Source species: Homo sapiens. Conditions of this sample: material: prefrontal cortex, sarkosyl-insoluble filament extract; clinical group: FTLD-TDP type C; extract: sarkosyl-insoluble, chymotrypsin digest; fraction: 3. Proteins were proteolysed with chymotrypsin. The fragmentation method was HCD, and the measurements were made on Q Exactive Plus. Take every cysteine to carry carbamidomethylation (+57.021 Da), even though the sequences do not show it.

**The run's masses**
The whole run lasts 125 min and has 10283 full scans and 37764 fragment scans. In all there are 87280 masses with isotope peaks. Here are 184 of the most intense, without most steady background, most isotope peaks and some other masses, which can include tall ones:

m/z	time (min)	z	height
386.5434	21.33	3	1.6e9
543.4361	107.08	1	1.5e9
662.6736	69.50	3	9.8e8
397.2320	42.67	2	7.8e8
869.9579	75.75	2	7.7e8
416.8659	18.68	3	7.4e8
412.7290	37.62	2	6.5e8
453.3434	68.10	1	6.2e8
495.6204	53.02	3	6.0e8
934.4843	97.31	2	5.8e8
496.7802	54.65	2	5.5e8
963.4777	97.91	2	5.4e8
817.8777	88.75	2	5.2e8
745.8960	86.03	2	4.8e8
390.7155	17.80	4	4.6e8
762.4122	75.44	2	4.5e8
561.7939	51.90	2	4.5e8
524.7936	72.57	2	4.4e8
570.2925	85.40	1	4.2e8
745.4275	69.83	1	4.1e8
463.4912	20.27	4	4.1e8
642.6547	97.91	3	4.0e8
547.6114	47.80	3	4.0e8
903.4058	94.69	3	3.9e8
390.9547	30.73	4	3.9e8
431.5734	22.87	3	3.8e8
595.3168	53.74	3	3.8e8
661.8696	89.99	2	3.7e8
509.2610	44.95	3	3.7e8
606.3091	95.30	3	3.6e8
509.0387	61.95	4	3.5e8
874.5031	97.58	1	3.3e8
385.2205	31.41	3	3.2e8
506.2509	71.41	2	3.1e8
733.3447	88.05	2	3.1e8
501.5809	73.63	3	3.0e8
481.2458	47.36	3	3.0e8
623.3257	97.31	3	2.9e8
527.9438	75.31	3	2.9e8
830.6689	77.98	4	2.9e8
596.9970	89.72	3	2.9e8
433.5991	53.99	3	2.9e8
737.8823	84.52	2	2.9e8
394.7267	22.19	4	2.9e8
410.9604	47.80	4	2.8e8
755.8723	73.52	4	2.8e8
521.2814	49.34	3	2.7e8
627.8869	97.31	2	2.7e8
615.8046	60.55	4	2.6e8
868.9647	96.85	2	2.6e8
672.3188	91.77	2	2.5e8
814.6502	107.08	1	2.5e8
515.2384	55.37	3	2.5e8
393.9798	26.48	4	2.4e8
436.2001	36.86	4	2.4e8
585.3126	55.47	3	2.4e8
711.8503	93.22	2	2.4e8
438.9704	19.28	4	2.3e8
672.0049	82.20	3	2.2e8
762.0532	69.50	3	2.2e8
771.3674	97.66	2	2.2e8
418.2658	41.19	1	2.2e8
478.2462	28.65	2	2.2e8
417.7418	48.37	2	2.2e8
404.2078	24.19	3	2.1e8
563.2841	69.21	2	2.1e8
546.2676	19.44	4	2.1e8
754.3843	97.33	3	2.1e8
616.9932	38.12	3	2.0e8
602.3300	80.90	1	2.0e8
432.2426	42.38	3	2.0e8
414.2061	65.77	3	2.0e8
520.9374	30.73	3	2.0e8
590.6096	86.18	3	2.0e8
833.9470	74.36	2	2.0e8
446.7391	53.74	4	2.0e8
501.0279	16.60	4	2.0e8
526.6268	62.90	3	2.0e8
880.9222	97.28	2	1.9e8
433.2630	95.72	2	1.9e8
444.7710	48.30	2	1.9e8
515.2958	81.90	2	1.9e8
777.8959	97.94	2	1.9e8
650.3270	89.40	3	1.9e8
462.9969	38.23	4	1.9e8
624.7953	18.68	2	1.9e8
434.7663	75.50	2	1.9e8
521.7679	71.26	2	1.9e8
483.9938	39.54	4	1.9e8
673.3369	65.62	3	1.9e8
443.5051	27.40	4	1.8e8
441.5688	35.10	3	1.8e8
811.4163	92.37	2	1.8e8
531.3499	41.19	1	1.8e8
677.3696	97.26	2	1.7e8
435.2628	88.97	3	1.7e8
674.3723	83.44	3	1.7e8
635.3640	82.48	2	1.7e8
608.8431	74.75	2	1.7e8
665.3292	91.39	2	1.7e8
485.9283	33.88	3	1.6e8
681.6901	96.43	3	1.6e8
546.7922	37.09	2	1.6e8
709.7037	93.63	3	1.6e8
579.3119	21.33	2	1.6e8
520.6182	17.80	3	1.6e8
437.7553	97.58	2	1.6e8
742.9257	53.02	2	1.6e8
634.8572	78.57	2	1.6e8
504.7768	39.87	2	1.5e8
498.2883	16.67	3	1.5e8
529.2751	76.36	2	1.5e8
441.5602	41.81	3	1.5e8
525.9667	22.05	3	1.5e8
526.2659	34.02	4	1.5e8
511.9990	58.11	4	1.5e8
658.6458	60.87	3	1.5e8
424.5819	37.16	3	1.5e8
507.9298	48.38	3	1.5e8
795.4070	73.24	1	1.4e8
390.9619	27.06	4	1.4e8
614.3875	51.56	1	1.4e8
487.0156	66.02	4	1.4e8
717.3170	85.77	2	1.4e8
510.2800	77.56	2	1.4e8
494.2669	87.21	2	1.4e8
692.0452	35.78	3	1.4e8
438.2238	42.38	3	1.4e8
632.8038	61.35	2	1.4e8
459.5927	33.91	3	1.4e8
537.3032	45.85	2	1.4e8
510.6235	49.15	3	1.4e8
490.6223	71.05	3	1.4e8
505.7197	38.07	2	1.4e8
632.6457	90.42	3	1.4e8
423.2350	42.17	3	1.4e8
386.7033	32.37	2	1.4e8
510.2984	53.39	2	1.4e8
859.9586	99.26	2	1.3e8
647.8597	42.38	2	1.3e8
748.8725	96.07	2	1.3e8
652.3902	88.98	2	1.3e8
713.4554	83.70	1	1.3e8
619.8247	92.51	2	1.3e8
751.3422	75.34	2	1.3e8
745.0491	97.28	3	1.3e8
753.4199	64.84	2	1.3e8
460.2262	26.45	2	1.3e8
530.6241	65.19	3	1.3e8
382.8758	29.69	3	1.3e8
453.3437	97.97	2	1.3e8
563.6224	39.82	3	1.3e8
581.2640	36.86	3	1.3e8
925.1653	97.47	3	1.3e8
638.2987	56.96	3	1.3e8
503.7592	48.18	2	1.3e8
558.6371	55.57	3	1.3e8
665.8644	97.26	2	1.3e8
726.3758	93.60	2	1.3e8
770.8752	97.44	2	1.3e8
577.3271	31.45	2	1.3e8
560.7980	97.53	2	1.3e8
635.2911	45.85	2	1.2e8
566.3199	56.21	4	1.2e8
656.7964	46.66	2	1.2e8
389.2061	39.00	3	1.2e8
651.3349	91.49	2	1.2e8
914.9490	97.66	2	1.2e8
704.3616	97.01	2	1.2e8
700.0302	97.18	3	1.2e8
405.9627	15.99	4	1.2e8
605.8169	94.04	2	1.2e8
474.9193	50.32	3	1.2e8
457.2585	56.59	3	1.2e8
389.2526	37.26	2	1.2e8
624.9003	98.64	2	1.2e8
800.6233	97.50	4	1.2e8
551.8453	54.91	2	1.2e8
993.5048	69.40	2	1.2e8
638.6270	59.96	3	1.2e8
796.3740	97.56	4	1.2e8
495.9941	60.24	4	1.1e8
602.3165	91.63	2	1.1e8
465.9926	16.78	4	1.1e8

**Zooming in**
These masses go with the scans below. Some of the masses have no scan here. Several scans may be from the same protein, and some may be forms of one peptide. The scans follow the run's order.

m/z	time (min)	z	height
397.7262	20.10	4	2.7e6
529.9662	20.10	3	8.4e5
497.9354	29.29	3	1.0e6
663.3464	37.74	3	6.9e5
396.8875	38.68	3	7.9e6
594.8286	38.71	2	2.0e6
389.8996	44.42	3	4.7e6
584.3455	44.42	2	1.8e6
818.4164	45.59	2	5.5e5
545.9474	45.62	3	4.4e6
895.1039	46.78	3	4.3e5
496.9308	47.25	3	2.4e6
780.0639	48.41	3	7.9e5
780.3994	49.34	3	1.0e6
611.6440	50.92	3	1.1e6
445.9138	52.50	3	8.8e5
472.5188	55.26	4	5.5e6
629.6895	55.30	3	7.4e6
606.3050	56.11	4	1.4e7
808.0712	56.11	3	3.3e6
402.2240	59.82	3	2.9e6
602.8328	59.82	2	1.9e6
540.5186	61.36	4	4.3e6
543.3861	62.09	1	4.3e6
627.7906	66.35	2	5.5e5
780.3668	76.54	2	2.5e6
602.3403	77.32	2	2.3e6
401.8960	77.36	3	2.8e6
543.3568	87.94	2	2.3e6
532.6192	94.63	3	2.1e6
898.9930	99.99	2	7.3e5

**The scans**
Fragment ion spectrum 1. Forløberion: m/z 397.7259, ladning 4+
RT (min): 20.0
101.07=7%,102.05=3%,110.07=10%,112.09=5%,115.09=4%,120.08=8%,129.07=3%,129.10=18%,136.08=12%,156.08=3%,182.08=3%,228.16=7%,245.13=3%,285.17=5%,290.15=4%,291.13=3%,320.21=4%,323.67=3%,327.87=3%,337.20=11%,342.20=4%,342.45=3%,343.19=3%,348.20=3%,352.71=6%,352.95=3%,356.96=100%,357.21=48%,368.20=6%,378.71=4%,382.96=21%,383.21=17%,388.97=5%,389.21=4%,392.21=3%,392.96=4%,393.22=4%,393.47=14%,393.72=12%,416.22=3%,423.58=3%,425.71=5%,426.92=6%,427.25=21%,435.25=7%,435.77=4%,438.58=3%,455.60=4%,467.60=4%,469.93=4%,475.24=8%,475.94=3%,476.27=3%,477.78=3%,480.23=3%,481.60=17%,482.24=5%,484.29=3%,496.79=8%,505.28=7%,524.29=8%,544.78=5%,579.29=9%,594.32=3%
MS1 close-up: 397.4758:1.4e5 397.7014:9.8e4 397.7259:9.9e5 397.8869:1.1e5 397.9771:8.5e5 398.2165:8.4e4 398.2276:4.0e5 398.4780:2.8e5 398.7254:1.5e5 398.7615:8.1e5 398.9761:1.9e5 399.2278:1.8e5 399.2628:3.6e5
Peaks accounted for:
y1 +Y 182.08
y4 +GSR 482.24
y5 +P 579.29
y5(2+) 290.15
y6(2+) +R 368.20
y7(2+) +D 425.71
y8(2+) +V 475.24
y11(3+) +VVR 435.25
b2 +GA 129.07
b3 +R 285.17
b6(2+) +VVR 320.21
b8(2+) +VD 427.25
b9(3+) +R 337.20
y9-NH3(2+) 544.78
y10-NH3(2+) 594.32
b9-NH3(2+) 496.79
a2 101.07
prec-H2O(4+) 393.22
prec-NH3(4+) 393.47
immonium R-NH3 112.09
immonium Y 136.08
prec-NH3(4+) M+1 393.72
Best match: GARVVRVDRPGSRY
Conf.: 0.99
From: Alpha-methylacyl-CoA racemase (AMACR, Q9UHK6)

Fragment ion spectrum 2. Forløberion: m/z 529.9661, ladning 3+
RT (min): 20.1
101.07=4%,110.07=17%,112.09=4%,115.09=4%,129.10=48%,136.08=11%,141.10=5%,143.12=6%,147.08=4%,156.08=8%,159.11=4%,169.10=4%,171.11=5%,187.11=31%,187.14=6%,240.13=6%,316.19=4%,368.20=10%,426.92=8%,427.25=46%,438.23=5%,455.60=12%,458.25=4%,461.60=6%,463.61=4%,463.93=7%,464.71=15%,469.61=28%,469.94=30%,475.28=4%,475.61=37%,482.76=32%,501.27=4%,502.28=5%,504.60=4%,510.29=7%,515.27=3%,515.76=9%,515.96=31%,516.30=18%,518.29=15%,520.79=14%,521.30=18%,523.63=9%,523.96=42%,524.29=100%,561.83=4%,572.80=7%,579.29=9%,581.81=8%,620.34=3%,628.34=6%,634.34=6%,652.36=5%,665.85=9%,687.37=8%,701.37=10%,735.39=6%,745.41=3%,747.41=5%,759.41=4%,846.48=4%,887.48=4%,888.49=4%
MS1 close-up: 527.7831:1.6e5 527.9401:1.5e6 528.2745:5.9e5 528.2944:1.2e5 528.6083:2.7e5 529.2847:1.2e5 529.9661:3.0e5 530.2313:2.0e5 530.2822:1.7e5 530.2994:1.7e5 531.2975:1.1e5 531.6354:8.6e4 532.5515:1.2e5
The same neutral mass as scan 1, in a different charge state and at about the same time. The peaks in common include scan 1's b8(2+), y5 and y6(2+).
Peaks accounted for:
y5 579.29
y6 +R 735.39
y6(2+) 368.20
y11(2+) 652.36
b8(2+) 427.25
a2 101.07
prec-H2O(3+) 523.96
prec-NH3(3+) 524.29
immonium R-NH3 112.09
immonium Y 136.08
Best match: GARVVRVDRPGSRY
Conf.: 0.60
From: Alpha-methylacyl-CoA racemase (AMACR, Q9UHK6), if the peptide is right

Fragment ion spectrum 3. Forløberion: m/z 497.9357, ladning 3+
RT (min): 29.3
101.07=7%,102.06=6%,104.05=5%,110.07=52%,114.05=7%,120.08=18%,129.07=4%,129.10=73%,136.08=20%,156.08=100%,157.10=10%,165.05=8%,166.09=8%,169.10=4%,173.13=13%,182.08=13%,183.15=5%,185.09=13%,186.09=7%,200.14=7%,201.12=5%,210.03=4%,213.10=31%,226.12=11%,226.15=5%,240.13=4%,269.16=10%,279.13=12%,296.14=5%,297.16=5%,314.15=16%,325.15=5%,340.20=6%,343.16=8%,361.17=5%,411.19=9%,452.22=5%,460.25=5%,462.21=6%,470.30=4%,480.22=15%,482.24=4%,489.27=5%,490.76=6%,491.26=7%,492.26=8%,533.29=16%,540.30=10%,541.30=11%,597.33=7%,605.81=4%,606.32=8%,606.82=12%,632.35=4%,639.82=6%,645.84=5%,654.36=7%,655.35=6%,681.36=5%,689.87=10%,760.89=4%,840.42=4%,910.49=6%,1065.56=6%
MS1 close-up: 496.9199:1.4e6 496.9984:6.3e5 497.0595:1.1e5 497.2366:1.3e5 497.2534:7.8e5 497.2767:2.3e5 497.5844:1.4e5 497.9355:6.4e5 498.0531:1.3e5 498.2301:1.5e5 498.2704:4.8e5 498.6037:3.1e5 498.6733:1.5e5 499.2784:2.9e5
Peaks accounted for:
y6 654.36
y10(2+) 533.29
b2 +AN 186.09
b3 +Q 314.15
b10 1065.56
b3-H2O 296.14
prec-NH3(3+) 492.26
immonium Q 101.07
immonium H 110.07
Best match: ANQIPTVNNLHVTA
Conf.: 0.85
From: DNA mismatch repair protein Msh2 (MSH2, P43246)

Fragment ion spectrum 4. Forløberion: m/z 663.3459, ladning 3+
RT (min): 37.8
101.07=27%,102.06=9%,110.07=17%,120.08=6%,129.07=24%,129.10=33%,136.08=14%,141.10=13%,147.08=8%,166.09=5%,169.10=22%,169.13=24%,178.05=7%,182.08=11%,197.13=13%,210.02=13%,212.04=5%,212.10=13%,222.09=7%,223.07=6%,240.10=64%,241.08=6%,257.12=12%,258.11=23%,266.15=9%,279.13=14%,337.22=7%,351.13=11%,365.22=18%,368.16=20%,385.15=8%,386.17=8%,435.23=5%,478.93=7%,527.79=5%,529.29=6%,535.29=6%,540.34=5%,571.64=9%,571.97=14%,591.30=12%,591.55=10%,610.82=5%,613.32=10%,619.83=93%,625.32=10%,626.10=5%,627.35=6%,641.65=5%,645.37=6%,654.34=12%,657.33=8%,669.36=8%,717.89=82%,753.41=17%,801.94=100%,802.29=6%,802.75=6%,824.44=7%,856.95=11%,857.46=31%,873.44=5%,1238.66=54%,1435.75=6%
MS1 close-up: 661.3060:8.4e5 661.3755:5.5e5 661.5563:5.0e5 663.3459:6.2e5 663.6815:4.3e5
Peaks accounted for:
y1 +Y 182.08
y8(2+) 527.79
y10 +PS 1238.66
y10(2+) 619.83
y11(2+) +V 669.36
y12(2+) +P 717.89
y13(2+) +A 753.41
y14(2+) +P 801.94
b2 +EQ 258.11
b3 +Q 386.17
y15-H2O(2+) 856.95
y15-NH3(2+) 857.46
b2-H2O 240.10
b2-NH3 241.08
b3-H2O 368.16
a1 102.06
internal PA-CO 141.10
internal PA 169.10
internal PV-CO 169.13
internal PV 197.13
internal QQ 257.12
internal PAP 266.15
internal PAPV 365.22
immonium Q 101.07
immonium Y 136.08
Best match: EQQPAPVPSMEKKRTVY
Conf.: 0.99
From: SH3 and multiple ankyrin repeat domains protein 1 (SHANK1, Q9Y566)

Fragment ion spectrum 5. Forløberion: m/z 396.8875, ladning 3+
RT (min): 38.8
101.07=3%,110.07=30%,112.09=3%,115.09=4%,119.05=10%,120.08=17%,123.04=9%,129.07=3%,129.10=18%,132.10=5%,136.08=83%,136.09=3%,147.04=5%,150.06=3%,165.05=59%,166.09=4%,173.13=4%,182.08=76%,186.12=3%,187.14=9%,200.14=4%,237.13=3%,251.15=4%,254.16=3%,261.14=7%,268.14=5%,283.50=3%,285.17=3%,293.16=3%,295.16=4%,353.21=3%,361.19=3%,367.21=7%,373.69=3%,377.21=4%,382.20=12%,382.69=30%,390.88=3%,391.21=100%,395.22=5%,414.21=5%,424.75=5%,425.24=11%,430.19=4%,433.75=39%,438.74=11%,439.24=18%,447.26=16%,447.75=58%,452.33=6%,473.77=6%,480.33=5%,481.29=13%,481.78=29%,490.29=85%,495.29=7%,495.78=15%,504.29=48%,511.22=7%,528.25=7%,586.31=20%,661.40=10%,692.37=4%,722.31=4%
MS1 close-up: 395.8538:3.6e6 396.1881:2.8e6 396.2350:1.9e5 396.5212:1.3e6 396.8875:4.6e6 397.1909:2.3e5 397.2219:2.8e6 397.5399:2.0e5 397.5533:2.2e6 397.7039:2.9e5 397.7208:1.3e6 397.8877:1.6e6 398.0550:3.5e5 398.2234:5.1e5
Peaks accounted for:
y1 +Y 182.08
y2 +I 295.16
y5 +PRL 661.40
b2 +QR 285.17
b3 +E 414.21
b4 +N 528.25
b6(2+) +PR 391.21
b7(2+) +L 447.75
b8(2+) +I 504.29
b2-NH3 268.14
b4-NH3 511.22
b6-H2O(2+) 382.20
b6-NH3(2+) 382.69
b7-H2O(2+) 438.74
b7-NH3(2+) 439.24
b8-H2O(2+) 495.29
b8-NH3(2+) 495.78
a1 101.07
prec-H2O(3+) 390.88
internal PR 254.16
internal PRLI 480.33
internal NPRL 481.29
immonium R-NH3 112.09
immonium Y 136.08
Best match: QRENPRLIY
Conf.: 0.99
From: Alpha-methylacyl-CoA racemase (AMACR, Q9UHK6)

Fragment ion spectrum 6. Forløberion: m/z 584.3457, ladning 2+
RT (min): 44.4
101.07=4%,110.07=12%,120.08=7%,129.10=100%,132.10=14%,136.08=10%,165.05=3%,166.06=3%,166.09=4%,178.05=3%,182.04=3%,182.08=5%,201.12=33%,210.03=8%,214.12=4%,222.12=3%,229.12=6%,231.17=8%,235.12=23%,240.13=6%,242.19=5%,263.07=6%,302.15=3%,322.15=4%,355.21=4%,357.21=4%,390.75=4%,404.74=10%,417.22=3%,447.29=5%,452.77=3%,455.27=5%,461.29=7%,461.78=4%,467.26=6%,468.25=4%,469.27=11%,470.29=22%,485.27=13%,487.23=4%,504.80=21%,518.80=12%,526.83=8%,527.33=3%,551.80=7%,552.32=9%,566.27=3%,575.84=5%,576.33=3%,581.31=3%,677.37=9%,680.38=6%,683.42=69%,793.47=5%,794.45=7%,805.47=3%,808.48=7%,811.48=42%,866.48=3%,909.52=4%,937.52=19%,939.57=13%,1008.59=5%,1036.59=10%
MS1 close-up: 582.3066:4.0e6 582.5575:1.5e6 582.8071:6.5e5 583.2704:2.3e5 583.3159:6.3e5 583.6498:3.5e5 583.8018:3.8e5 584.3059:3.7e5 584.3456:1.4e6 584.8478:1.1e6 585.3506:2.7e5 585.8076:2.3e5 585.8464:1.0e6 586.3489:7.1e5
Peaks accounted for:
y1 +L 132.10
y2 +V 231.17
y7 683.42
y8 +Q 811.48
y9 +K 939.57
y9(2+) 470.29
y10(2+) +L 526.83
b2 +DL 229.12
b3 +K 357.21
b4 +Q 485.27
b8 866.48
b9 +A 937.52
b9(2+) 469.27
b10 +V 1036.59
b10(2+) 518.80
y8-NH3 794.45
y9-NH3(2+) 461.78
b4-H2O 467.26
b4-NH3 468.25
a2 201.12
a9 909.52
a10 1008.59
internal LK 242.19
immonium Q 101.07
Best match: DLKQPRGAAVL
Conf.: 0.99
From: Alpha-methylacyl-CoA racemase (AMACR, Q9UHK6)

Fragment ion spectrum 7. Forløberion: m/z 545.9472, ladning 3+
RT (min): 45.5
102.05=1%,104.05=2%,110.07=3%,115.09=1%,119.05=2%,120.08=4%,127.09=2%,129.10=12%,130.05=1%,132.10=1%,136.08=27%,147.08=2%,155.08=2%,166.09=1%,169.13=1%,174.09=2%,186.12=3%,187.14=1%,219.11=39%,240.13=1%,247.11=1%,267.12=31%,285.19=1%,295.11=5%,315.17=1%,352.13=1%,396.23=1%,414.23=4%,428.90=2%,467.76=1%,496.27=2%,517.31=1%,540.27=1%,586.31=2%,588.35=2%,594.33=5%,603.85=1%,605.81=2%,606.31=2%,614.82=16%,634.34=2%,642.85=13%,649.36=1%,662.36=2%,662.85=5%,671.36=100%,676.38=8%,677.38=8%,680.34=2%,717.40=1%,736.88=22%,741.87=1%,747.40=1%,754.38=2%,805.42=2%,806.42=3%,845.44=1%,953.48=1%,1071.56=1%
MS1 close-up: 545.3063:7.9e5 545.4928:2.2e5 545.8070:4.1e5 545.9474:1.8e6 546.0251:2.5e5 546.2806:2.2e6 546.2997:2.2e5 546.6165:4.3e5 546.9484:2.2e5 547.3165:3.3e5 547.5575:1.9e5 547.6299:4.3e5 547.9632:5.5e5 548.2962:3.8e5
Peaks accounted for:
y1 +L 132.10
y4 +QTR 517.31
y5 +A 588.35
y10(2+) 594.33
y11(2+) +P 642.85
y11(3+) 428.90
y12(2+) +G 671.36
y13(2+) +M 736.88
b2 +YM 295.11
b3 +G 352.13
y3-H2O(2+) 186.12
y9-NH3 1071.56
y11-NH3(2+) 634.34
y12-H2O(2+) 662.36
y12-NH3(2+) 662.85
a2 267.12
prec-NH3(3+) 540.27
internal GP-CO 127.09
internal GP 155.08
immonium E 102.05
immonium M 104.05
immonium Y 136.08
Best match: YMGPVSRQEAQTRL
Conf.: 0.99
From: Crk-like protein (CRKL, P46109)

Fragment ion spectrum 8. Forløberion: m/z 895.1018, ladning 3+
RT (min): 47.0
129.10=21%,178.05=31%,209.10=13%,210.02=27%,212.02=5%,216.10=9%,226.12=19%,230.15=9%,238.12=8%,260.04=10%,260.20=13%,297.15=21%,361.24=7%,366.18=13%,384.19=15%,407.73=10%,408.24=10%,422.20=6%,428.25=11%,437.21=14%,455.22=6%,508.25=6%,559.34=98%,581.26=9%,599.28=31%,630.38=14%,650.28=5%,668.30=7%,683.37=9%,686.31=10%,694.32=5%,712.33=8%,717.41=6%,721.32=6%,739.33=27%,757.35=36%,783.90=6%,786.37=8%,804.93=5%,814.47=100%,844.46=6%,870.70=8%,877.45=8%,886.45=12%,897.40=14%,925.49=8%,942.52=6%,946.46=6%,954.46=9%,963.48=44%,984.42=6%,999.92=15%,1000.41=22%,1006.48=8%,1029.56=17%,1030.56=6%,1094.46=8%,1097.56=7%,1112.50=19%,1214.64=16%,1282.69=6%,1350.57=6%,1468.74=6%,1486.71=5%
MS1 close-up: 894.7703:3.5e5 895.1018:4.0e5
Peaks accounted for:
y2 +KL 260.20
y3 +T 361.24
y5 +PT 559.34
y6 +A 630.38
y7 +S 717.41
y8 +P 814.47
y8(2+) 407.73
y9 +Q 942.52
y10 +S 1029.56
y12 +GQ 1214.64
y18(2+) 886.45
y20(2+) +PG 963.48
b5 384.19
b6 +A 455.22
b9 +SSG 686.31
b10 +A 757.35
y9-NH3 925.49
y15-H2O 1468.74
y18-H2O(2+) 877.45
y20-H2O(2+) 954.46
b3-H2O 238.12
b5-H2O 366.18
b6-H2O 437.21
b9-H2O 668.30
b10-H2O 739.33
internal SQ 216.10
internal QP 226.12
internal TK 230.15
internal APGA 297.15
internal PTTK 428.25
y8(2+) M+1 408.24
Best match: SAPGAASSGAPGPTSGSQGQSQPSAPTTKL selected as M+1
Conf.: 0.90
From: SH3 and multiple ankyrin repeat domains protein 1 (SHANK1, Q9Y566)

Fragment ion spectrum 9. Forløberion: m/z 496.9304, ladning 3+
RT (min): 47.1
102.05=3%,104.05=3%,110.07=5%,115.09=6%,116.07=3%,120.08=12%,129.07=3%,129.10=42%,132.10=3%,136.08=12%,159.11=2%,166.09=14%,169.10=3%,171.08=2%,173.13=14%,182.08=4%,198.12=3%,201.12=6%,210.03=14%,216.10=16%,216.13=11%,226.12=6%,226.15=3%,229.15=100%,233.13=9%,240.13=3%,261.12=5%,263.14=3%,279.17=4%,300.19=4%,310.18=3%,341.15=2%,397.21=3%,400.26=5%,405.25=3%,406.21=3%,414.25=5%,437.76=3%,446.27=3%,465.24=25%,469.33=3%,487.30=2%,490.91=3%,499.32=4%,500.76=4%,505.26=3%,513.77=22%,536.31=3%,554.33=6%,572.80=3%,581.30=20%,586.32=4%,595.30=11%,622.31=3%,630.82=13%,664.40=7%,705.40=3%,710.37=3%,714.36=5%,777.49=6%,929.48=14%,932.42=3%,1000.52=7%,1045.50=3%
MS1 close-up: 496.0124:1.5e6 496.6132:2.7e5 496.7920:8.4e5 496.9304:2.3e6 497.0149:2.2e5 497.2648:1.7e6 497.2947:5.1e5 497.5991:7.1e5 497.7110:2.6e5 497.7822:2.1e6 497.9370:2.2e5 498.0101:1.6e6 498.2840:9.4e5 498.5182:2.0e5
Peaks accounted for:
y1 +L 132.10
y2 +P 229.15
y3 +A 300.19
b2 +SK 216.13
b9 929.48
b9(2+) 465.24
b10(2+) +P 513.77
b11(2+) +Y 595.30
b12(2+) +A 630.82
b2-H2O 198.12
b12-NH3(2+) 622.31
internal AP 169.10
internal PY-CO 233.13
internal PY 261.12
internal ENP 341.15
immonium E 102.05
immonium Y 136.08
Best match: SKIGRSGENPYAPL
Conf.: 0.90
From: Alpha-methylacyl-CoA racemase (AMACR, Q9UHK6)

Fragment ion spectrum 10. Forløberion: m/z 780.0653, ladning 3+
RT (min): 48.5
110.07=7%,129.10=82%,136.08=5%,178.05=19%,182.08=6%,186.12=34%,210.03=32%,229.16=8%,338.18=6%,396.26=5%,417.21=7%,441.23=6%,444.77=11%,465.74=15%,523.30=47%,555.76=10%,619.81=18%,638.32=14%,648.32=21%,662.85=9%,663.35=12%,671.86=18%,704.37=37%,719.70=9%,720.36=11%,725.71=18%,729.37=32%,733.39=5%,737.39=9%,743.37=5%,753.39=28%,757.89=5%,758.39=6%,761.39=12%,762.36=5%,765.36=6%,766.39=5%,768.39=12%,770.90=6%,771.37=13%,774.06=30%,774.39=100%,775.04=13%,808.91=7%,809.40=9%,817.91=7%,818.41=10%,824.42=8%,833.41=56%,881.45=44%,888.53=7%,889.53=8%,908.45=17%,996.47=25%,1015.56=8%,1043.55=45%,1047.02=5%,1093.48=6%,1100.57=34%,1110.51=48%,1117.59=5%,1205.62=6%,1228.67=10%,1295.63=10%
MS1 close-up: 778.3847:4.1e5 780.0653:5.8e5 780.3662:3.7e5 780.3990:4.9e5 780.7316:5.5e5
Peaks accounted for:
y1 +Y 182.08
y2 +R 338.18
y4 +GK 523.30
y5 +N[+0.9840] 638.32
y6 +V 737.39
y7 +S 824.42
y8 +G 881.45
y8(2+) 441.23
y9 +D 996.47
y10 +N 1110.51
y10(2+) 555.76
y11(2+) +K 619.81
y12 +G 1295.63
y12(2+) 648.32
y14(2+) +PL 753.39
y15(2+) +E 817.91
b6 704.37
b7 +E 833.41
b7(2+) 417.21
b8(2+) +P 465.74
b9 +L 1043.55
b10 +G 1100.57
b11 +K 1228.67
b12(2+) +N 671.86
b13(2+) +D 729.37
b14(2+) +G 757.89
b17(2+) +SVN[+0.9840] 908.45
y6-NH3 720.36
y10-NH3 1093.48
y15-H2O(2+) 808.91
y15-NH3(2+) 809.40
b12-H2O(2+) 662.85
b12-NH3(2+) 663.35
a9 1015.56
prec-H2O(3+) 774.06
prec-NH3(3+) 774.39
internal GK 186.12
internal PLGK 396.26
immonium Y 136.08
b14(2+) M+1 758.39
y15(2+) M+1 818.41
Best match: IGVRYDEPLGKNDGSVN[+0.9840]GKRY
Conf.: 0.99
From: Tubulin-folding cofactor B (TBCB, Q99426)

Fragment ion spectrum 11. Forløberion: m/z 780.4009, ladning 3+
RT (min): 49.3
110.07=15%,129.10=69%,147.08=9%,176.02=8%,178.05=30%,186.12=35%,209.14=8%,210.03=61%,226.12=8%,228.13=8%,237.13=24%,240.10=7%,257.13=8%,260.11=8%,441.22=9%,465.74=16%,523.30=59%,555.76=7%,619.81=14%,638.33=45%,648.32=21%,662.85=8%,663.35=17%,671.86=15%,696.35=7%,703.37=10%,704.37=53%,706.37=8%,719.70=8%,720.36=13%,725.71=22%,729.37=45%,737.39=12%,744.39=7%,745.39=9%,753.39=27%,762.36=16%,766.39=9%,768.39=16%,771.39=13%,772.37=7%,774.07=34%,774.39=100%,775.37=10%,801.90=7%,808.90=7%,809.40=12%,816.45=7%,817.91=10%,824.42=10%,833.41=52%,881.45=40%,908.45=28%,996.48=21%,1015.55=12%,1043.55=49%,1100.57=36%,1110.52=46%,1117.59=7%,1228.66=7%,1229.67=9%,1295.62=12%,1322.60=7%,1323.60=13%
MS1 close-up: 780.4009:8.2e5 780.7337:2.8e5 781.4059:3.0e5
Peaks accounted for:
y4 523.30
y5 +N[+0.9840] 638.33
y6 +V 737.39
y7 +S 824.42
y8 +G 881.45
y8(2+) 441.22
y9 +D 996.48
y10 +N 1110.52
y10(2+) 555.76
y11(2+) +K 619.81
y12 +G 1295.62
y12(2+) 648.32
y14(2+) +PL 753.39
y15(2+) +E 817.91
b6 704.37
b7 +E 833.41
b8(2+) +P 465.74
b9 +L 1043.55
b10 +G 1100.57
b11 +K 1228.66
b12(2+) +N 671.86
b13(2+) +D 729.37
b17(2+) 908.45
y6-NH3 720.36
y13-NH3(2+) 696.35
y14-H2O(2+) 744.39
y15-H2O(2+) 808.90
y15-NH3(2+) 809.40
b12-H2O(2+) 662.85
b12-NH3(2+) 663.35
prec-H2O(3+) 774.07
prec-NH3(3+) 774.39
internal GK 186.12
b11 M+1 1229.67
Best match: IGVRYDEPLGKNDGSVN[+0.9840]GKRY selected as M+1
Conf.: 0.90
From: Tubulin-folding cofactor B (TBCB, Q99426)

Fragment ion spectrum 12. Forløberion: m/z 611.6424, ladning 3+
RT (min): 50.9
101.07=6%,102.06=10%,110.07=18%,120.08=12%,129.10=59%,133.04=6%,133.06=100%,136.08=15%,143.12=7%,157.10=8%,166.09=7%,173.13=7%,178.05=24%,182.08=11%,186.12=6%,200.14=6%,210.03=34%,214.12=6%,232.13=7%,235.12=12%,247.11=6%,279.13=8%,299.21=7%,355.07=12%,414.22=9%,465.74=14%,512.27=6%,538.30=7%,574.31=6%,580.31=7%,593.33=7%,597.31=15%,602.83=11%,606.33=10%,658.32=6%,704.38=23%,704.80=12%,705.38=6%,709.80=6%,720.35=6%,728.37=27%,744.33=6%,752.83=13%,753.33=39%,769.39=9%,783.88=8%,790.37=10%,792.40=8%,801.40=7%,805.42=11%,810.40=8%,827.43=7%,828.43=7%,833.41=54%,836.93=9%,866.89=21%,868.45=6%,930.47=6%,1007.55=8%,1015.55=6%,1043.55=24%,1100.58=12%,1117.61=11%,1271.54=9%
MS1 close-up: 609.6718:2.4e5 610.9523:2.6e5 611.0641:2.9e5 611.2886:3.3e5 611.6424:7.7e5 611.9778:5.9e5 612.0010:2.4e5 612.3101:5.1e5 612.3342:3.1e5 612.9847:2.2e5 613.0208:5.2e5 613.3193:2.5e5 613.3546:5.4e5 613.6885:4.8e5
Compared with scan 10, the neutral mass is about 505.27 Da lighter. Shared peaks include scan 10's b7, b8(2+), b9 and b10. Shifted by that mass: scan 10's y6 to 232.13 (y2 here), y12 to 790.37 (y8 here).
Peaks accounted for:
y1 +N 133.06
y2 +V 232.13
y8 790.37
b7 833.41
b8 +P 930.47
b8(2+) 465.74
b9 +L 1043.55
b10 +G 1100.58
b15(2+) 801.40
y2-H2O 214.12
b11-NH3(2+) 606.33
b15-H2O(2+) 792.40
a2 143.12
a7 805.42
a9 1015.55
internal LGK 299.21
immonium E 102.06
immonium Y 136.08
Best match: IGVRYDEPLGKNDGSVN
Conf.: 0.90
From: Tubulin-folding cofactor B (TBCB, Q99426)

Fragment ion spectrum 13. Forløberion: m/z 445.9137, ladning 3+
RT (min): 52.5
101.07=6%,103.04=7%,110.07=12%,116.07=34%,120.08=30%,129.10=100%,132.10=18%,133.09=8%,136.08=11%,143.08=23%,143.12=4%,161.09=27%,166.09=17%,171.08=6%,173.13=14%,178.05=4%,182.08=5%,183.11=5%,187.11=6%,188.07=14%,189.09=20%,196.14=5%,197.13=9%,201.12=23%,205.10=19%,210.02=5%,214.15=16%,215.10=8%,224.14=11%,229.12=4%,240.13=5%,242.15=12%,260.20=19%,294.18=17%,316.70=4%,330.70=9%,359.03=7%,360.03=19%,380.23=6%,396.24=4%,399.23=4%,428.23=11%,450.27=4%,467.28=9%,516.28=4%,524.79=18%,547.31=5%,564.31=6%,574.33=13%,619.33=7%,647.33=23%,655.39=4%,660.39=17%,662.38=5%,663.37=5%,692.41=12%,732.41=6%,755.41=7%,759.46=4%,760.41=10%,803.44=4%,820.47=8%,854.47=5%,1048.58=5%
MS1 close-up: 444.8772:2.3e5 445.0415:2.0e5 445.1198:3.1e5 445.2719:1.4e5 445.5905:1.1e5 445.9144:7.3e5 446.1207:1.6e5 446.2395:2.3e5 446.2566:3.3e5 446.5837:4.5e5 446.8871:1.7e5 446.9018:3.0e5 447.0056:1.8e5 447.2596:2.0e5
Peaks accounted for:
y1 +F 166.09
y2 +K 294.18
y3(2+) +V 197.13
y4 +G 450.27
y5 +N 564.31
y6 +K 692.41
y7 +Q 820.47
y8(2+) +I 467.28
y9 +D 1048.58
y9(2+) 524.79
y10(2+) +V 574.33
b2 +ST 189.09
y7-NH3 803.44
y9-NH3(2+) 516.28
b2-H2O 171.08
a2 161.09
internal KNGV 399.23
immonium Q 101.07
immonium F 120.08
Best match: STVDIQKNGVKF
Conf.: 0.99
From: DNA mismatch repair protein Msh2 (MSH2, P43246)

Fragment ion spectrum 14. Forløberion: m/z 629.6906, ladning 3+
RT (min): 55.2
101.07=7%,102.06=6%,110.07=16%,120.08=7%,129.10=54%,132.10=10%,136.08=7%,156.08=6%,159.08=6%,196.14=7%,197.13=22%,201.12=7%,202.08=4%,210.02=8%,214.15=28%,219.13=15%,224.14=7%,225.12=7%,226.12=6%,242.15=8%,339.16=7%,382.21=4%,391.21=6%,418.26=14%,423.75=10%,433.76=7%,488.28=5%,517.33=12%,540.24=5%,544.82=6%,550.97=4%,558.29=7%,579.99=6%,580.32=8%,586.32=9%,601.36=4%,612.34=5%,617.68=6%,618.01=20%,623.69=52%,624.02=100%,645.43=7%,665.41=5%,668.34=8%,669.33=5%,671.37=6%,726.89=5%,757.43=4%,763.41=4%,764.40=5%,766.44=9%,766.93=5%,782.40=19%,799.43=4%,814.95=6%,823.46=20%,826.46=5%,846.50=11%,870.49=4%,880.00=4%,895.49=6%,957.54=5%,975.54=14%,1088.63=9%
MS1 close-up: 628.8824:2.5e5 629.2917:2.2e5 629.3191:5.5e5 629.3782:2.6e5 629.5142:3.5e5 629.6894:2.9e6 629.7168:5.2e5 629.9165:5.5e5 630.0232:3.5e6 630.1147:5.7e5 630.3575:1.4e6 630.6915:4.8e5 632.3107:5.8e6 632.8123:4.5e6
Peaks accounted for:
y1 +L 132.10
y2 +S 219.13
y4 +KA 418.26
y5 +V 517.33
y6 +K 645.43
y8 +SN 846.50
y8(2+) 423.75
y9 +E 975.54
y9(2+) 488.28
y10 +I 1088.63
y10(2+) 544.82
y11(2+) +I 601.36
y12(2+) +K 665.41
y14(2+) +SD 766.44
y15(2+) +N 823.46
y16(2+) +L 880.00
b2 +QL 242.15
b7 799.43
y2-H2O 201.12
y9-H2O 957.54
y14-H2O(2+) 757.43
y15-NH3(2+) 814.95
b2-H2O 224.14
b2-NH3 225.12
b3-NH3 339.16
b5-H2O 540.24
b6-H2O 668.34
b7-NH3 782.40
b7-H2O(2+) 391.21
b8-NH3 895.49
b13-NH3(2+) 726.89
b15-NH3(2+) 826.46
a1 101.07
a2 214.15
prec-H2O(3+) 623.69
prec-NH3(3+) 624.02
internal AS 159.08
internal NS 202.08
immonium E 102.06
Best match: QLNSDKIIESNKVKASL
Conf.: 0.99
From: Alpha-methylacyl-CoA racemase (AMACR, Q9UHK6)

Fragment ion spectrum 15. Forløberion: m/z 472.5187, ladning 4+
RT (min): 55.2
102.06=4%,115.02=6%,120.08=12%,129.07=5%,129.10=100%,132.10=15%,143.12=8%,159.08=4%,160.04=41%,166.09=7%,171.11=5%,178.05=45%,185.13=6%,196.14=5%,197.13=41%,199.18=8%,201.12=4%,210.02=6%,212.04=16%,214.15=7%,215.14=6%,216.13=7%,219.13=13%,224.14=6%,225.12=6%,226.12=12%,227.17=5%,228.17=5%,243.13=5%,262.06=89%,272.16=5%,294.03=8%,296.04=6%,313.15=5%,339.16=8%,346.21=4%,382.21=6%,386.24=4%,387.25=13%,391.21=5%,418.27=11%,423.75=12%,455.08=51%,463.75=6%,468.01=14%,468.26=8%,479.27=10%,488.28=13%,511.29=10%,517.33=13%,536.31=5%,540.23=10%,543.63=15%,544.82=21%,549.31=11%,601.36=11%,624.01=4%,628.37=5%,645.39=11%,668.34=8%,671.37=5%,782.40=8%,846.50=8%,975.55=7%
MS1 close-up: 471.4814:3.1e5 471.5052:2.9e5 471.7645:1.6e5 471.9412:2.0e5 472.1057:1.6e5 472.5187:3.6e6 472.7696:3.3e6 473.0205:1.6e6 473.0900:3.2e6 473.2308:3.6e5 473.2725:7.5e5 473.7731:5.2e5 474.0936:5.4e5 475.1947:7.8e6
The same neutral mass as scan 14, at another charge and at about the same time. Recurring here: scan 14's y4, y5, y8, y8(2+), y9, y9(2+), y10(2+) and y11(2+).
Peaks accounted for:
y1 +L 132.10
y2 +S 219.13
y4 +KA 418.27
y5 +V 517.33
y8 +SNK 846.50
y8(2+) 423.75
y9 +E 975.55
y9(2+) 488.28
y10(2+) +I 544.82
y11(2+) +I 601.36
y14(3+) +SDK 511.29
y15(3+) +N 549.31
y2-H2O 201.12
y3-H2O 272.16
y9-H2O(2+) 479.27
y10-NH3(2+) 536.31
b2-H2O 224.14
b2-NH3 225.12
b3-NH3 339.16
b6-H2O 668.34
b7-NH3 782.40
b7-H2O(2+) 391.21
a2 214.15
prec-H2O(4+) 468.01
prec-NH3(4+) 468.26
internal VKAS 386.24
immonium E 102.06
Best match: QLNSDKIIESNKVKASL
Conf.: 0.99
From: Alpha-methylacyl-CoA racemase (AMACR, Q9UHK6)

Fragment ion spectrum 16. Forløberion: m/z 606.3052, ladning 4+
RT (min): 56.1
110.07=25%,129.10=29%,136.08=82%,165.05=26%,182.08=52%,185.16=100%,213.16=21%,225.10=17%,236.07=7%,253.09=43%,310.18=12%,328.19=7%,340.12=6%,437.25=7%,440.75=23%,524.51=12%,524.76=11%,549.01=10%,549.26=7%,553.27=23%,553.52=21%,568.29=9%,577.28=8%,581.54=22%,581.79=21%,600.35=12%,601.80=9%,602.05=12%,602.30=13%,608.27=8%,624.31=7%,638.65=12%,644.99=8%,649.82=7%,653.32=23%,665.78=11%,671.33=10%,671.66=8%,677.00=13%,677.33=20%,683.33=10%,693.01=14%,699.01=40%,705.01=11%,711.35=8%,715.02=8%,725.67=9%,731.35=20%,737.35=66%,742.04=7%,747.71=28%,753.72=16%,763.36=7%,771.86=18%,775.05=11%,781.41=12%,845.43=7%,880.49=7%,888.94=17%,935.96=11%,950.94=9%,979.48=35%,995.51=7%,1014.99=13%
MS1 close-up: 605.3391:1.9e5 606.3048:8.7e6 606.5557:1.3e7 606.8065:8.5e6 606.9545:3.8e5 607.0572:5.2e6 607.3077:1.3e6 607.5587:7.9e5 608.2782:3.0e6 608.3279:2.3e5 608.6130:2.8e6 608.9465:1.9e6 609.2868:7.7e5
Peaks accounted for:
y1 +Y 182.08
y2 +K 310.18
y6 781.41
y7 +V 880.49
y7(2+) 440.75
y8 +D 995.51
y12(2+) 737.35
y16(2+) 935.96
y16(3+) 624.31
y17(2+) +S 979.48
y17(3+) 653.32
y18(3+) +H 699.01
y18(4+) 524.51
y19(4+) +D 553.27
y20(3+) +I 775.05
y20(4+) 581.54
b2 +VI 213.16
b3 +D 328.19
b11(2+) 568.29
b12(2+) +Y 649.82
b14(2+) +ED 771.86
b19(3+) 705.01
b20(3+) +K 747.71
a2 185.16
prec-H2O(4+) 601.80
prec-NH3(4+) 602.05
internal HS 225.10
internal DH 253.09
internal DHS 340.12
immonium H 110.07
immonium Y 136.08
y18(4+) M+1 524.76
y19(4+) M+1 553.52
y20(4+) M+1 581.79
prec-NH3(4+) M+1 602.30
Best match: VIDHSGARLGEYEDVSRVEKY
Conf.: 0.99
From: Tubulin-folding cofactor B (TBCB, Q99426)

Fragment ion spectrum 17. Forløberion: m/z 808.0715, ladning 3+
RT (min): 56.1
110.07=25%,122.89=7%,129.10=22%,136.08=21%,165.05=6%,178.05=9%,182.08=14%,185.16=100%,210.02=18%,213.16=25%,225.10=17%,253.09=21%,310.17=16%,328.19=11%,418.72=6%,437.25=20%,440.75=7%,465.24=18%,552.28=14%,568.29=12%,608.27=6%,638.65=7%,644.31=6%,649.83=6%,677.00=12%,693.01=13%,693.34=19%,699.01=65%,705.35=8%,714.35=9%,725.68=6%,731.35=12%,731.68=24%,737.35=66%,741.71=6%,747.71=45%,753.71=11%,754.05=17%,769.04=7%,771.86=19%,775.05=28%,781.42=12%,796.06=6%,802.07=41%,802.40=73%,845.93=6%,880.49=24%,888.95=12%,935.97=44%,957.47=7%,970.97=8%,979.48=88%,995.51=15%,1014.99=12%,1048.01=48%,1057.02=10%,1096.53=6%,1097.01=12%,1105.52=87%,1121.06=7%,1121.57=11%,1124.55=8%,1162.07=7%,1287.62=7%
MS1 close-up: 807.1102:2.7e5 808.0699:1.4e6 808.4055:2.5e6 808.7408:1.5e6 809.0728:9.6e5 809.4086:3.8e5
The same neutral mass as scan 16, in a different charge state and at about the same time. Shared peaks include scan 16's y6, y7, y7(2+), y8, y16(2+), y17(2+), y18(3+) and y20(3+).
Peaks accounted for:
y1 +Y 182.08
y2 +K 310.17
y6 781.42
y7 +V 880.49
y7(2+) 440.75
y8 +D 995.51
y9 +E 1124.55
y10 +Y 1287.62
y10(2+) 644.31
y16(2+) 935.97
y17(2+) +S 979.48
y18(2+) +H 1048.01
y18(3+) 699.01
y19(2+) +D 1105.52
y19(3+) 737.35
y20(2+) +I 1162.07
y20(3+) 775.05
b2 +VI 213.16
b3 +D 328.19
b4 +H 465.24
b5 +S 552.28
b8(2+) +GAR 418.72
b11(2+) +LGE 568.29
b12(2+) +Y 649.83
b13(2+) +E 714.35
b14(2+) +D 771.86
b19(2+) 1057.02
b20(2+) +K 1121.06
y17-NH3(2+) 970.97
y19-H2O(2+) 1096.53
y19-NH3(2+) 1097.01
b13-H2O(2+) 705.35
a2 185.16
a4 437.25
prec-H2O(3+) 802.07
prec-NH3(3+) 802.40
internal HS 225.10
internal DH 253.09
immonium H 110.07
immonium Y 136.08
b20(2+) M+1 1121.57
Best match: VIDHSGARLGEYEDVSRVEKY
Conf.: 0.99
From: Tubulin-folding cofactor B (TBCB, Q99426)

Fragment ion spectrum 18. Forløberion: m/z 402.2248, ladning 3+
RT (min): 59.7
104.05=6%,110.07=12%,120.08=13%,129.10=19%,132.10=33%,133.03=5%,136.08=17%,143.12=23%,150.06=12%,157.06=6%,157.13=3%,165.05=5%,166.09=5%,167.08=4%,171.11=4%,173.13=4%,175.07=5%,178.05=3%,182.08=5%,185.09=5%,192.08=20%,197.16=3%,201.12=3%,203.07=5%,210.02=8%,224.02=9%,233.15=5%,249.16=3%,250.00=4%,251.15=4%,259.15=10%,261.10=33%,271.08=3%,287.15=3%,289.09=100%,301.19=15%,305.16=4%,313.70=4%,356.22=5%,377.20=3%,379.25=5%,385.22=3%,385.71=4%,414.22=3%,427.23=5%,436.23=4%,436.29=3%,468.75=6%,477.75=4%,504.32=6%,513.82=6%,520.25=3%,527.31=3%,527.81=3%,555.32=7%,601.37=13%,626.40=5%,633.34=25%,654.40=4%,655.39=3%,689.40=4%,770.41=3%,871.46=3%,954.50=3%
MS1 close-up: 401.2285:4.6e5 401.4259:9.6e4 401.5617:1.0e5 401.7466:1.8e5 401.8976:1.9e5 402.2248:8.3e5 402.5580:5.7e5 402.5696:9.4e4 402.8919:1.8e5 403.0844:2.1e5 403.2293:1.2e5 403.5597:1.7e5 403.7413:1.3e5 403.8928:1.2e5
Peaks accounted for:
y1 +L 132.10
y2 +T 233.15
b3 +KIH 379.25
b5 +YL 655.39
b6 +D 770.41
b6(2+) 385.71
b7 +T 871.46
b7(2+) 436.23
b6-NH3(2+) 377.20
b7-H2O(2+) 427.23
b8-H2O 954.50
b8-H2O(2+) 477.75
immonium H 110.07
immonium Y 136.08
Best match: KIHYLDTTTL
Conf.: 0.99
From: Crk-like protein (CRKL, P46109) (or a close relative)

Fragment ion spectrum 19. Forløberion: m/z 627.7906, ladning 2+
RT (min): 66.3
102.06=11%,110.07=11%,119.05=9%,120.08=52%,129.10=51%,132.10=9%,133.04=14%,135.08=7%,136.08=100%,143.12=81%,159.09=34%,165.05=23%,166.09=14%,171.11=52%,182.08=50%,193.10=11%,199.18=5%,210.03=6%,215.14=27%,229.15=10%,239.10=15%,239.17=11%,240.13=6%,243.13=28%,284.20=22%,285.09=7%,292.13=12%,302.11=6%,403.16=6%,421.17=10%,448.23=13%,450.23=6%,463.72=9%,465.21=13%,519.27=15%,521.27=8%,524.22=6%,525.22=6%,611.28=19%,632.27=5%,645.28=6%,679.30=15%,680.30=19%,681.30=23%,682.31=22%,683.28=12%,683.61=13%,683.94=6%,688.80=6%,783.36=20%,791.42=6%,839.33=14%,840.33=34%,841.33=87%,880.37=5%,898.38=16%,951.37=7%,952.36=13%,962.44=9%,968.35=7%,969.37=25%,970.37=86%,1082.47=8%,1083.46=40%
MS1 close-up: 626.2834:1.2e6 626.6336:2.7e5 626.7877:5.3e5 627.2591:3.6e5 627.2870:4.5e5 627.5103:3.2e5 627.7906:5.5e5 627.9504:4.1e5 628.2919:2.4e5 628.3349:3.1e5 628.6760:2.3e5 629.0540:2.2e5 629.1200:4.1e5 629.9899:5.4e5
Peaks accounted for:
y1 +Y 182.08
y5 611.28
y6 +A 682.31
y7 +T 783.36
y8 +D 898.38
b2 +GI 171.11
y8-H2O 880.37
a2 143.12
internal WDT 403.16
immonium E 102.06
immonium Y 136.08
immonium W 159.09
Best match: GIWDTAGSERY
Conf.: 0.99
From: Ras-related protein Rab-24 (RAB24, Q969Q5)
Probably mixed in: GLLECCARCL [z=2] - y1 132.10, b3 284.20, y2 292.13, y3 448.23, y4 519.27, y5 679.30, y6 839.33

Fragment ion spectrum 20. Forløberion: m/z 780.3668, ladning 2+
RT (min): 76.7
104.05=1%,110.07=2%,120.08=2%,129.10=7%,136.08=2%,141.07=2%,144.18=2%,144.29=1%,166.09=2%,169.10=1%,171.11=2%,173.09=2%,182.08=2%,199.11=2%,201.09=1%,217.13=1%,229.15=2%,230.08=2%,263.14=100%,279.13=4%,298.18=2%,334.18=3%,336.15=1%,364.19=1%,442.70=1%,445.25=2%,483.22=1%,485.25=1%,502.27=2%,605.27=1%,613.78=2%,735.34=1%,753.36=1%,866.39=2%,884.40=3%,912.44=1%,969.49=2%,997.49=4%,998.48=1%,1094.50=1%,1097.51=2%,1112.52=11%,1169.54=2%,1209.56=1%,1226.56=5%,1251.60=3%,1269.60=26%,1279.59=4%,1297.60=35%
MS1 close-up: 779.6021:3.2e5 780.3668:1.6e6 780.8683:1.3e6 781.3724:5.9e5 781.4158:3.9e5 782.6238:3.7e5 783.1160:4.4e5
Peaks accounted for:
y1 +F 166.09
y2 +P 263.14
y3 +A 334.18
b2 +EA 201.09
b7 753.36
b8 +M 884.40
b8(2+) 442.70
b9 +L 997.49
b10 +D 1112.52
b11 +G 1169.54
b12 +G 1226.56
b12(2+) 613.78
b13 +A 1297.60
b8-H2O 866.39
b10-H2O 1094.50
b12-NH3(2+) 605.27
b13-H2O 1279.59
a2 173.09
a13 1269.60
internal AP 169.10
internal DGG 230.08
immonium M 104.05
immonium F 120.08
Best match: EAPRGQNMLDGGAPF
Conf.: 0.99
From: Alpha-methylacyl-CoA racemase (AMACR, Q9UHK6)

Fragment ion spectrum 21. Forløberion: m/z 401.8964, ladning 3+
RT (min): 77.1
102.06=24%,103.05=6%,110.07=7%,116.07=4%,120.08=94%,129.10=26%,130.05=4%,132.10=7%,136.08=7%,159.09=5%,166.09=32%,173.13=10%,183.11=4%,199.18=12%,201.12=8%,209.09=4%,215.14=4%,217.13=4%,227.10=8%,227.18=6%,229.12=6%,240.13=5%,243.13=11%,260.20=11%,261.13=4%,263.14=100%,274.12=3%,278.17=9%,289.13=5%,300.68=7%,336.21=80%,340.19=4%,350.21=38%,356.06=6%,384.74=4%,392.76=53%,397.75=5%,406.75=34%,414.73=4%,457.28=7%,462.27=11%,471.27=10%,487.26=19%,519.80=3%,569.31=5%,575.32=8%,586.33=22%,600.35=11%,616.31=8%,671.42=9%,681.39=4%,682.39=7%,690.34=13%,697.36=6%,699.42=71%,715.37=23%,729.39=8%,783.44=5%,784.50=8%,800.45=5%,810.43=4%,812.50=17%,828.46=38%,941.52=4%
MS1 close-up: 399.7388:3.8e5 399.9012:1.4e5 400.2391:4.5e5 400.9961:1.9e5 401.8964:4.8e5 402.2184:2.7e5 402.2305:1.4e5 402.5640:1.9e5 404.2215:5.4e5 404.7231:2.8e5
Peaks accounted for:
y1 +F 166.09
y2 +P 263.14
b4 487.26
b5 +V 586.33
b6 +L 699.42
b6(2+) 350.21
b7 +L 812.50
b7(2+) 406.75
b8(2+) +E 471.27
b9(2+) +P 519.80
b5-NH3 569.31
b6-NH3 682.39
b7-H2O(2+) 397.75
b8-H2O(2+) 462.27
a6 671.42
a7 784.50
internal LL-CO 199.18
internal EP-H2O 209.09
internal LE-CO 215.14
internal EP 227.10
internal LL 227.18
internal LE 243.13
internal LEP 340.19
immonium E 102.06
immonium F 120.08
Best match: KRSDVLLEPF
Conf.: 0.99
From: Alpha-methylacyl-CoA racemase (AMACR, Q9UHK6)

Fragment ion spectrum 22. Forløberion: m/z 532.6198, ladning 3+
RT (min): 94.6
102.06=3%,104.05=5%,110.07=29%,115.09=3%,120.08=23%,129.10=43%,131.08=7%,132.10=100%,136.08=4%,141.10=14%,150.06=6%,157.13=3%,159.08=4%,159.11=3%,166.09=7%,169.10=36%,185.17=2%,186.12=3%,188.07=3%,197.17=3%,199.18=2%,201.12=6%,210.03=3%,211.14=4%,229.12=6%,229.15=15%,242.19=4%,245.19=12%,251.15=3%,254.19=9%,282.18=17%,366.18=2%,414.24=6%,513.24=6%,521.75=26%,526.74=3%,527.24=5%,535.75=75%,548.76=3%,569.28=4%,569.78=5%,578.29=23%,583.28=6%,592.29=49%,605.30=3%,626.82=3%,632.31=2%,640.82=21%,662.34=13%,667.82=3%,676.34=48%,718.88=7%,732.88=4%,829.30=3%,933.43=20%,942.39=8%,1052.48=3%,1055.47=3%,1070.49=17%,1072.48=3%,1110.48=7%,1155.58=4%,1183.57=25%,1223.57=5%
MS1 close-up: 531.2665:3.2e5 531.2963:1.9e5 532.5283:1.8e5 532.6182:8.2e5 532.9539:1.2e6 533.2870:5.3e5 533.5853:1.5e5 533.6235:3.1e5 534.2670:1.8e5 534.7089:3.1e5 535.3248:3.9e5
Peaks accounted for:
y1 +L 132.10
y2 +L 245.19
b2 +KI 242.19
b4 +GD 414.24
b8 933.43
b9 +H 1070.49
b9(2+) 535.75
b10 +L 1183.57
b10(2+) 592.29
b11(2+) +P 640.82
b12(2+) +A 676.34
b13(2+) +L 732.88
b3-NH3 282.18
b3-H2O(2+) 141.10
b9-H2O 1052.48
b9-H2O(2+) 526.74
b9-NH3(2+) 527.24
b10-H2O(2+) 583.28
b12-NH3(2+) 667.82
a10 1155.58
internal PA 169.10
internal LP 211.14
internal HL 251.15
internal DHL 366.18
internal FDHL 513.24
immonium E 102.06
immonium H 110.07
immonium F 120.08
Best match: KIGDQEFDHLPALL
Conf.: 0.99
From: Crk-like protein (CRKL, P46109)

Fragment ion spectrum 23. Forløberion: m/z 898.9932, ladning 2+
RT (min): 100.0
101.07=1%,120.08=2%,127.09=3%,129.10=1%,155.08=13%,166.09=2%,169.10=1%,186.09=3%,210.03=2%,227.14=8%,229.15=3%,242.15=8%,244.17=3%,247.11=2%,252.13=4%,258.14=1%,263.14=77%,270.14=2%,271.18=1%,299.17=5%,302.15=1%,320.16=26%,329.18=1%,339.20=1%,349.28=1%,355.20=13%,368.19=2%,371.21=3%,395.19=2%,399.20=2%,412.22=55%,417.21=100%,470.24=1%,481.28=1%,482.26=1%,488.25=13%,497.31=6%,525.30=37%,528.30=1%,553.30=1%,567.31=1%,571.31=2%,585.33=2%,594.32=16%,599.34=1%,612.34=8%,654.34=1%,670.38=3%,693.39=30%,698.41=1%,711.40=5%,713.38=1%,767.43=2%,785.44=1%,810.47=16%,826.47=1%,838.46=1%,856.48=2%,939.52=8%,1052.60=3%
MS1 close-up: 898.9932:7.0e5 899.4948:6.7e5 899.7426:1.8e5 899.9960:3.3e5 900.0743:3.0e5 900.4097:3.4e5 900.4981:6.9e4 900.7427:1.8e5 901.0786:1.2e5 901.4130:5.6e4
Peaks accounted for:
y1 +F 166.09
y2 +P 263.14
y3 +G 320.16
y4 +P 417.21
y5 +A 488.25
b2 +[+42.0106]-AL 227.14
b3 +Q 355.20
b4 +G 412.22
b5 +I 525.30
b6 +S 612.34
b7 +V 711.40
b8 +V 810.47
b9 +E 939.52
b10 +L 1052.60
y3-H2O 302.15
y4-H2O 399.20
b4-NH3 395.19
b6-H2O 594.32
b7-H2O 693.39
a5 497.31
internal PG-CO 127.09
internal PG 155.08
internal AP 169.10
internal QG 186.09
internal LQ 242.15
internal PGP 252.13
internal GIS 258.14
internal LQG 299.17
internal SGLA 329.18
internal GLAP 339.20
immonium Q 101.07
immonium F 120.08
Best match: [+42.0106]-ALQGISVVELSGLAPGPF
Conf.: 0.99
From: Alpha-methylacyl-CoA racemase (AMACR, Q9UHK6)

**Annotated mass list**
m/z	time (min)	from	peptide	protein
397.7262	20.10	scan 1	GARVVRVDRPGSRY	AMACR
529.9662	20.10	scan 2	GARVVRVDRPGSRY (uncertain)	AMACR, if the peptide is right
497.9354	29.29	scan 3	ANQIPTVNNLHVTA	MSH2
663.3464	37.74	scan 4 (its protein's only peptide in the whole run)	EQQPAPVPSMEKKRTVY	SHANK1 (rests on one peptide)
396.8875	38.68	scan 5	QRENPRLIY	AMACR
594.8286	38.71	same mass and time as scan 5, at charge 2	QRENPRLIY	AMACR
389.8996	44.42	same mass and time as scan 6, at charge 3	DLKQPRGAAVL	AMACR
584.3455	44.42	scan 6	DLKQPRGAAVL	AMACR
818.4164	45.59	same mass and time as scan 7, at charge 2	YMGPVSRQEAQTRL	CRKL
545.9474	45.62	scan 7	YMGPVSRQEAQTRL	CRKL
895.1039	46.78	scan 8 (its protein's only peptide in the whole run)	SAPGAASSGAPGPTSGSQGQSQPSAPTTKL selected as M+1	SHANK1 (rests on one peptide)
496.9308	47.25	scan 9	SKIGRSGENPYAPL	AMACR
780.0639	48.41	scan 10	IGVRYDEPLGKNDGSVN[+0.9840]GKRY	TBCB
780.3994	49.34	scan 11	IGVRYDEPLGKNDGSVN[+0.9840]GKRY selected as M+1	TBCB
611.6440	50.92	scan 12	IGVRYDEPLGKNDGSVN	TBCB
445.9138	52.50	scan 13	STVDIQKNGVKF	MSH2
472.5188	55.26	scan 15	QLNSDKIIESNKVKASL	AMACR
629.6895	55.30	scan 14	QLNSDKIIESNKVKASL	AMACR
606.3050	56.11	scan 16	VIDHSGARLGEYEDVSRVEKY	TBCB
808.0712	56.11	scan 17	VIDHSGARLGEYEDVSRVEKY	TBCB
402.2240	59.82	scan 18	KIHYLDTTTL	CRKL (or a close relative)
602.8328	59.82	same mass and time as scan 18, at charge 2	KIHYLDTTTL	CRKL (or a close relative)
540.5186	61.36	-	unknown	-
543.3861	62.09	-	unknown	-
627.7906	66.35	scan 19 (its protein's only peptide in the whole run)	GIWDTAGSERY	RAB24 (rests on one peptide)
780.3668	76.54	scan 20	EAPRGQNMLDGGAPF	AMACR
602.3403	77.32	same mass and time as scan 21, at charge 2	KRSDVLLEPF	AMACR
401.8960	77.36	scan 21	KRSDVLLEPF	AMACR
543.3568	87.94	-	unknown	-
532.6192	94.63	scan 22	KIGDQEFDHLPALL	CRKL
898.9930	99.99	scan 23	[+42.0106]-ALQGISVVELSGLAPGPF	AMACR

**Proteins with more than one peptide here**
- Scans 1, 5, 6, 9, 14, 15, 20, 21 and 23: 8 peptides of Alpha-methylacyl-CoA racemase (AMACR, Q9UHK6). These scans cover residues 2-19, 28-41, 56-66, 71-80, 96-104, 134-147, 205-219 and 366-382 of its 382 residues. Scan 2 may belong here too.
- Scans 3 and 13: 2 peptides of DNA mismatch repair protein Msh2 (MSH2, P43246). These scans cover residues 540-551 and 791-804 of its 934 residues.
- Scans 4 and 8: 2 peptides of SH3 and multiple ankyrin repeat domains protein 1 (SHANK1, Q9Y566). These scans cover residues 452-481 and 799-815 of its 2161 residues.
- Scans 7, 18 and 22: 3 peptides of Crk-like protein (CRKL, P46109). These scans cover residues 15-28, 72-85 and 89-98 of its 303 residues. 1 of the peptides could also come from a close relative.
- Scans 10, 11, 12, 16 and 17: 3 peptides of Tubulin-folding cofactor B (TBCB, Q99426). These scans cover residues 87-107 and 193-213 of its 244 residues.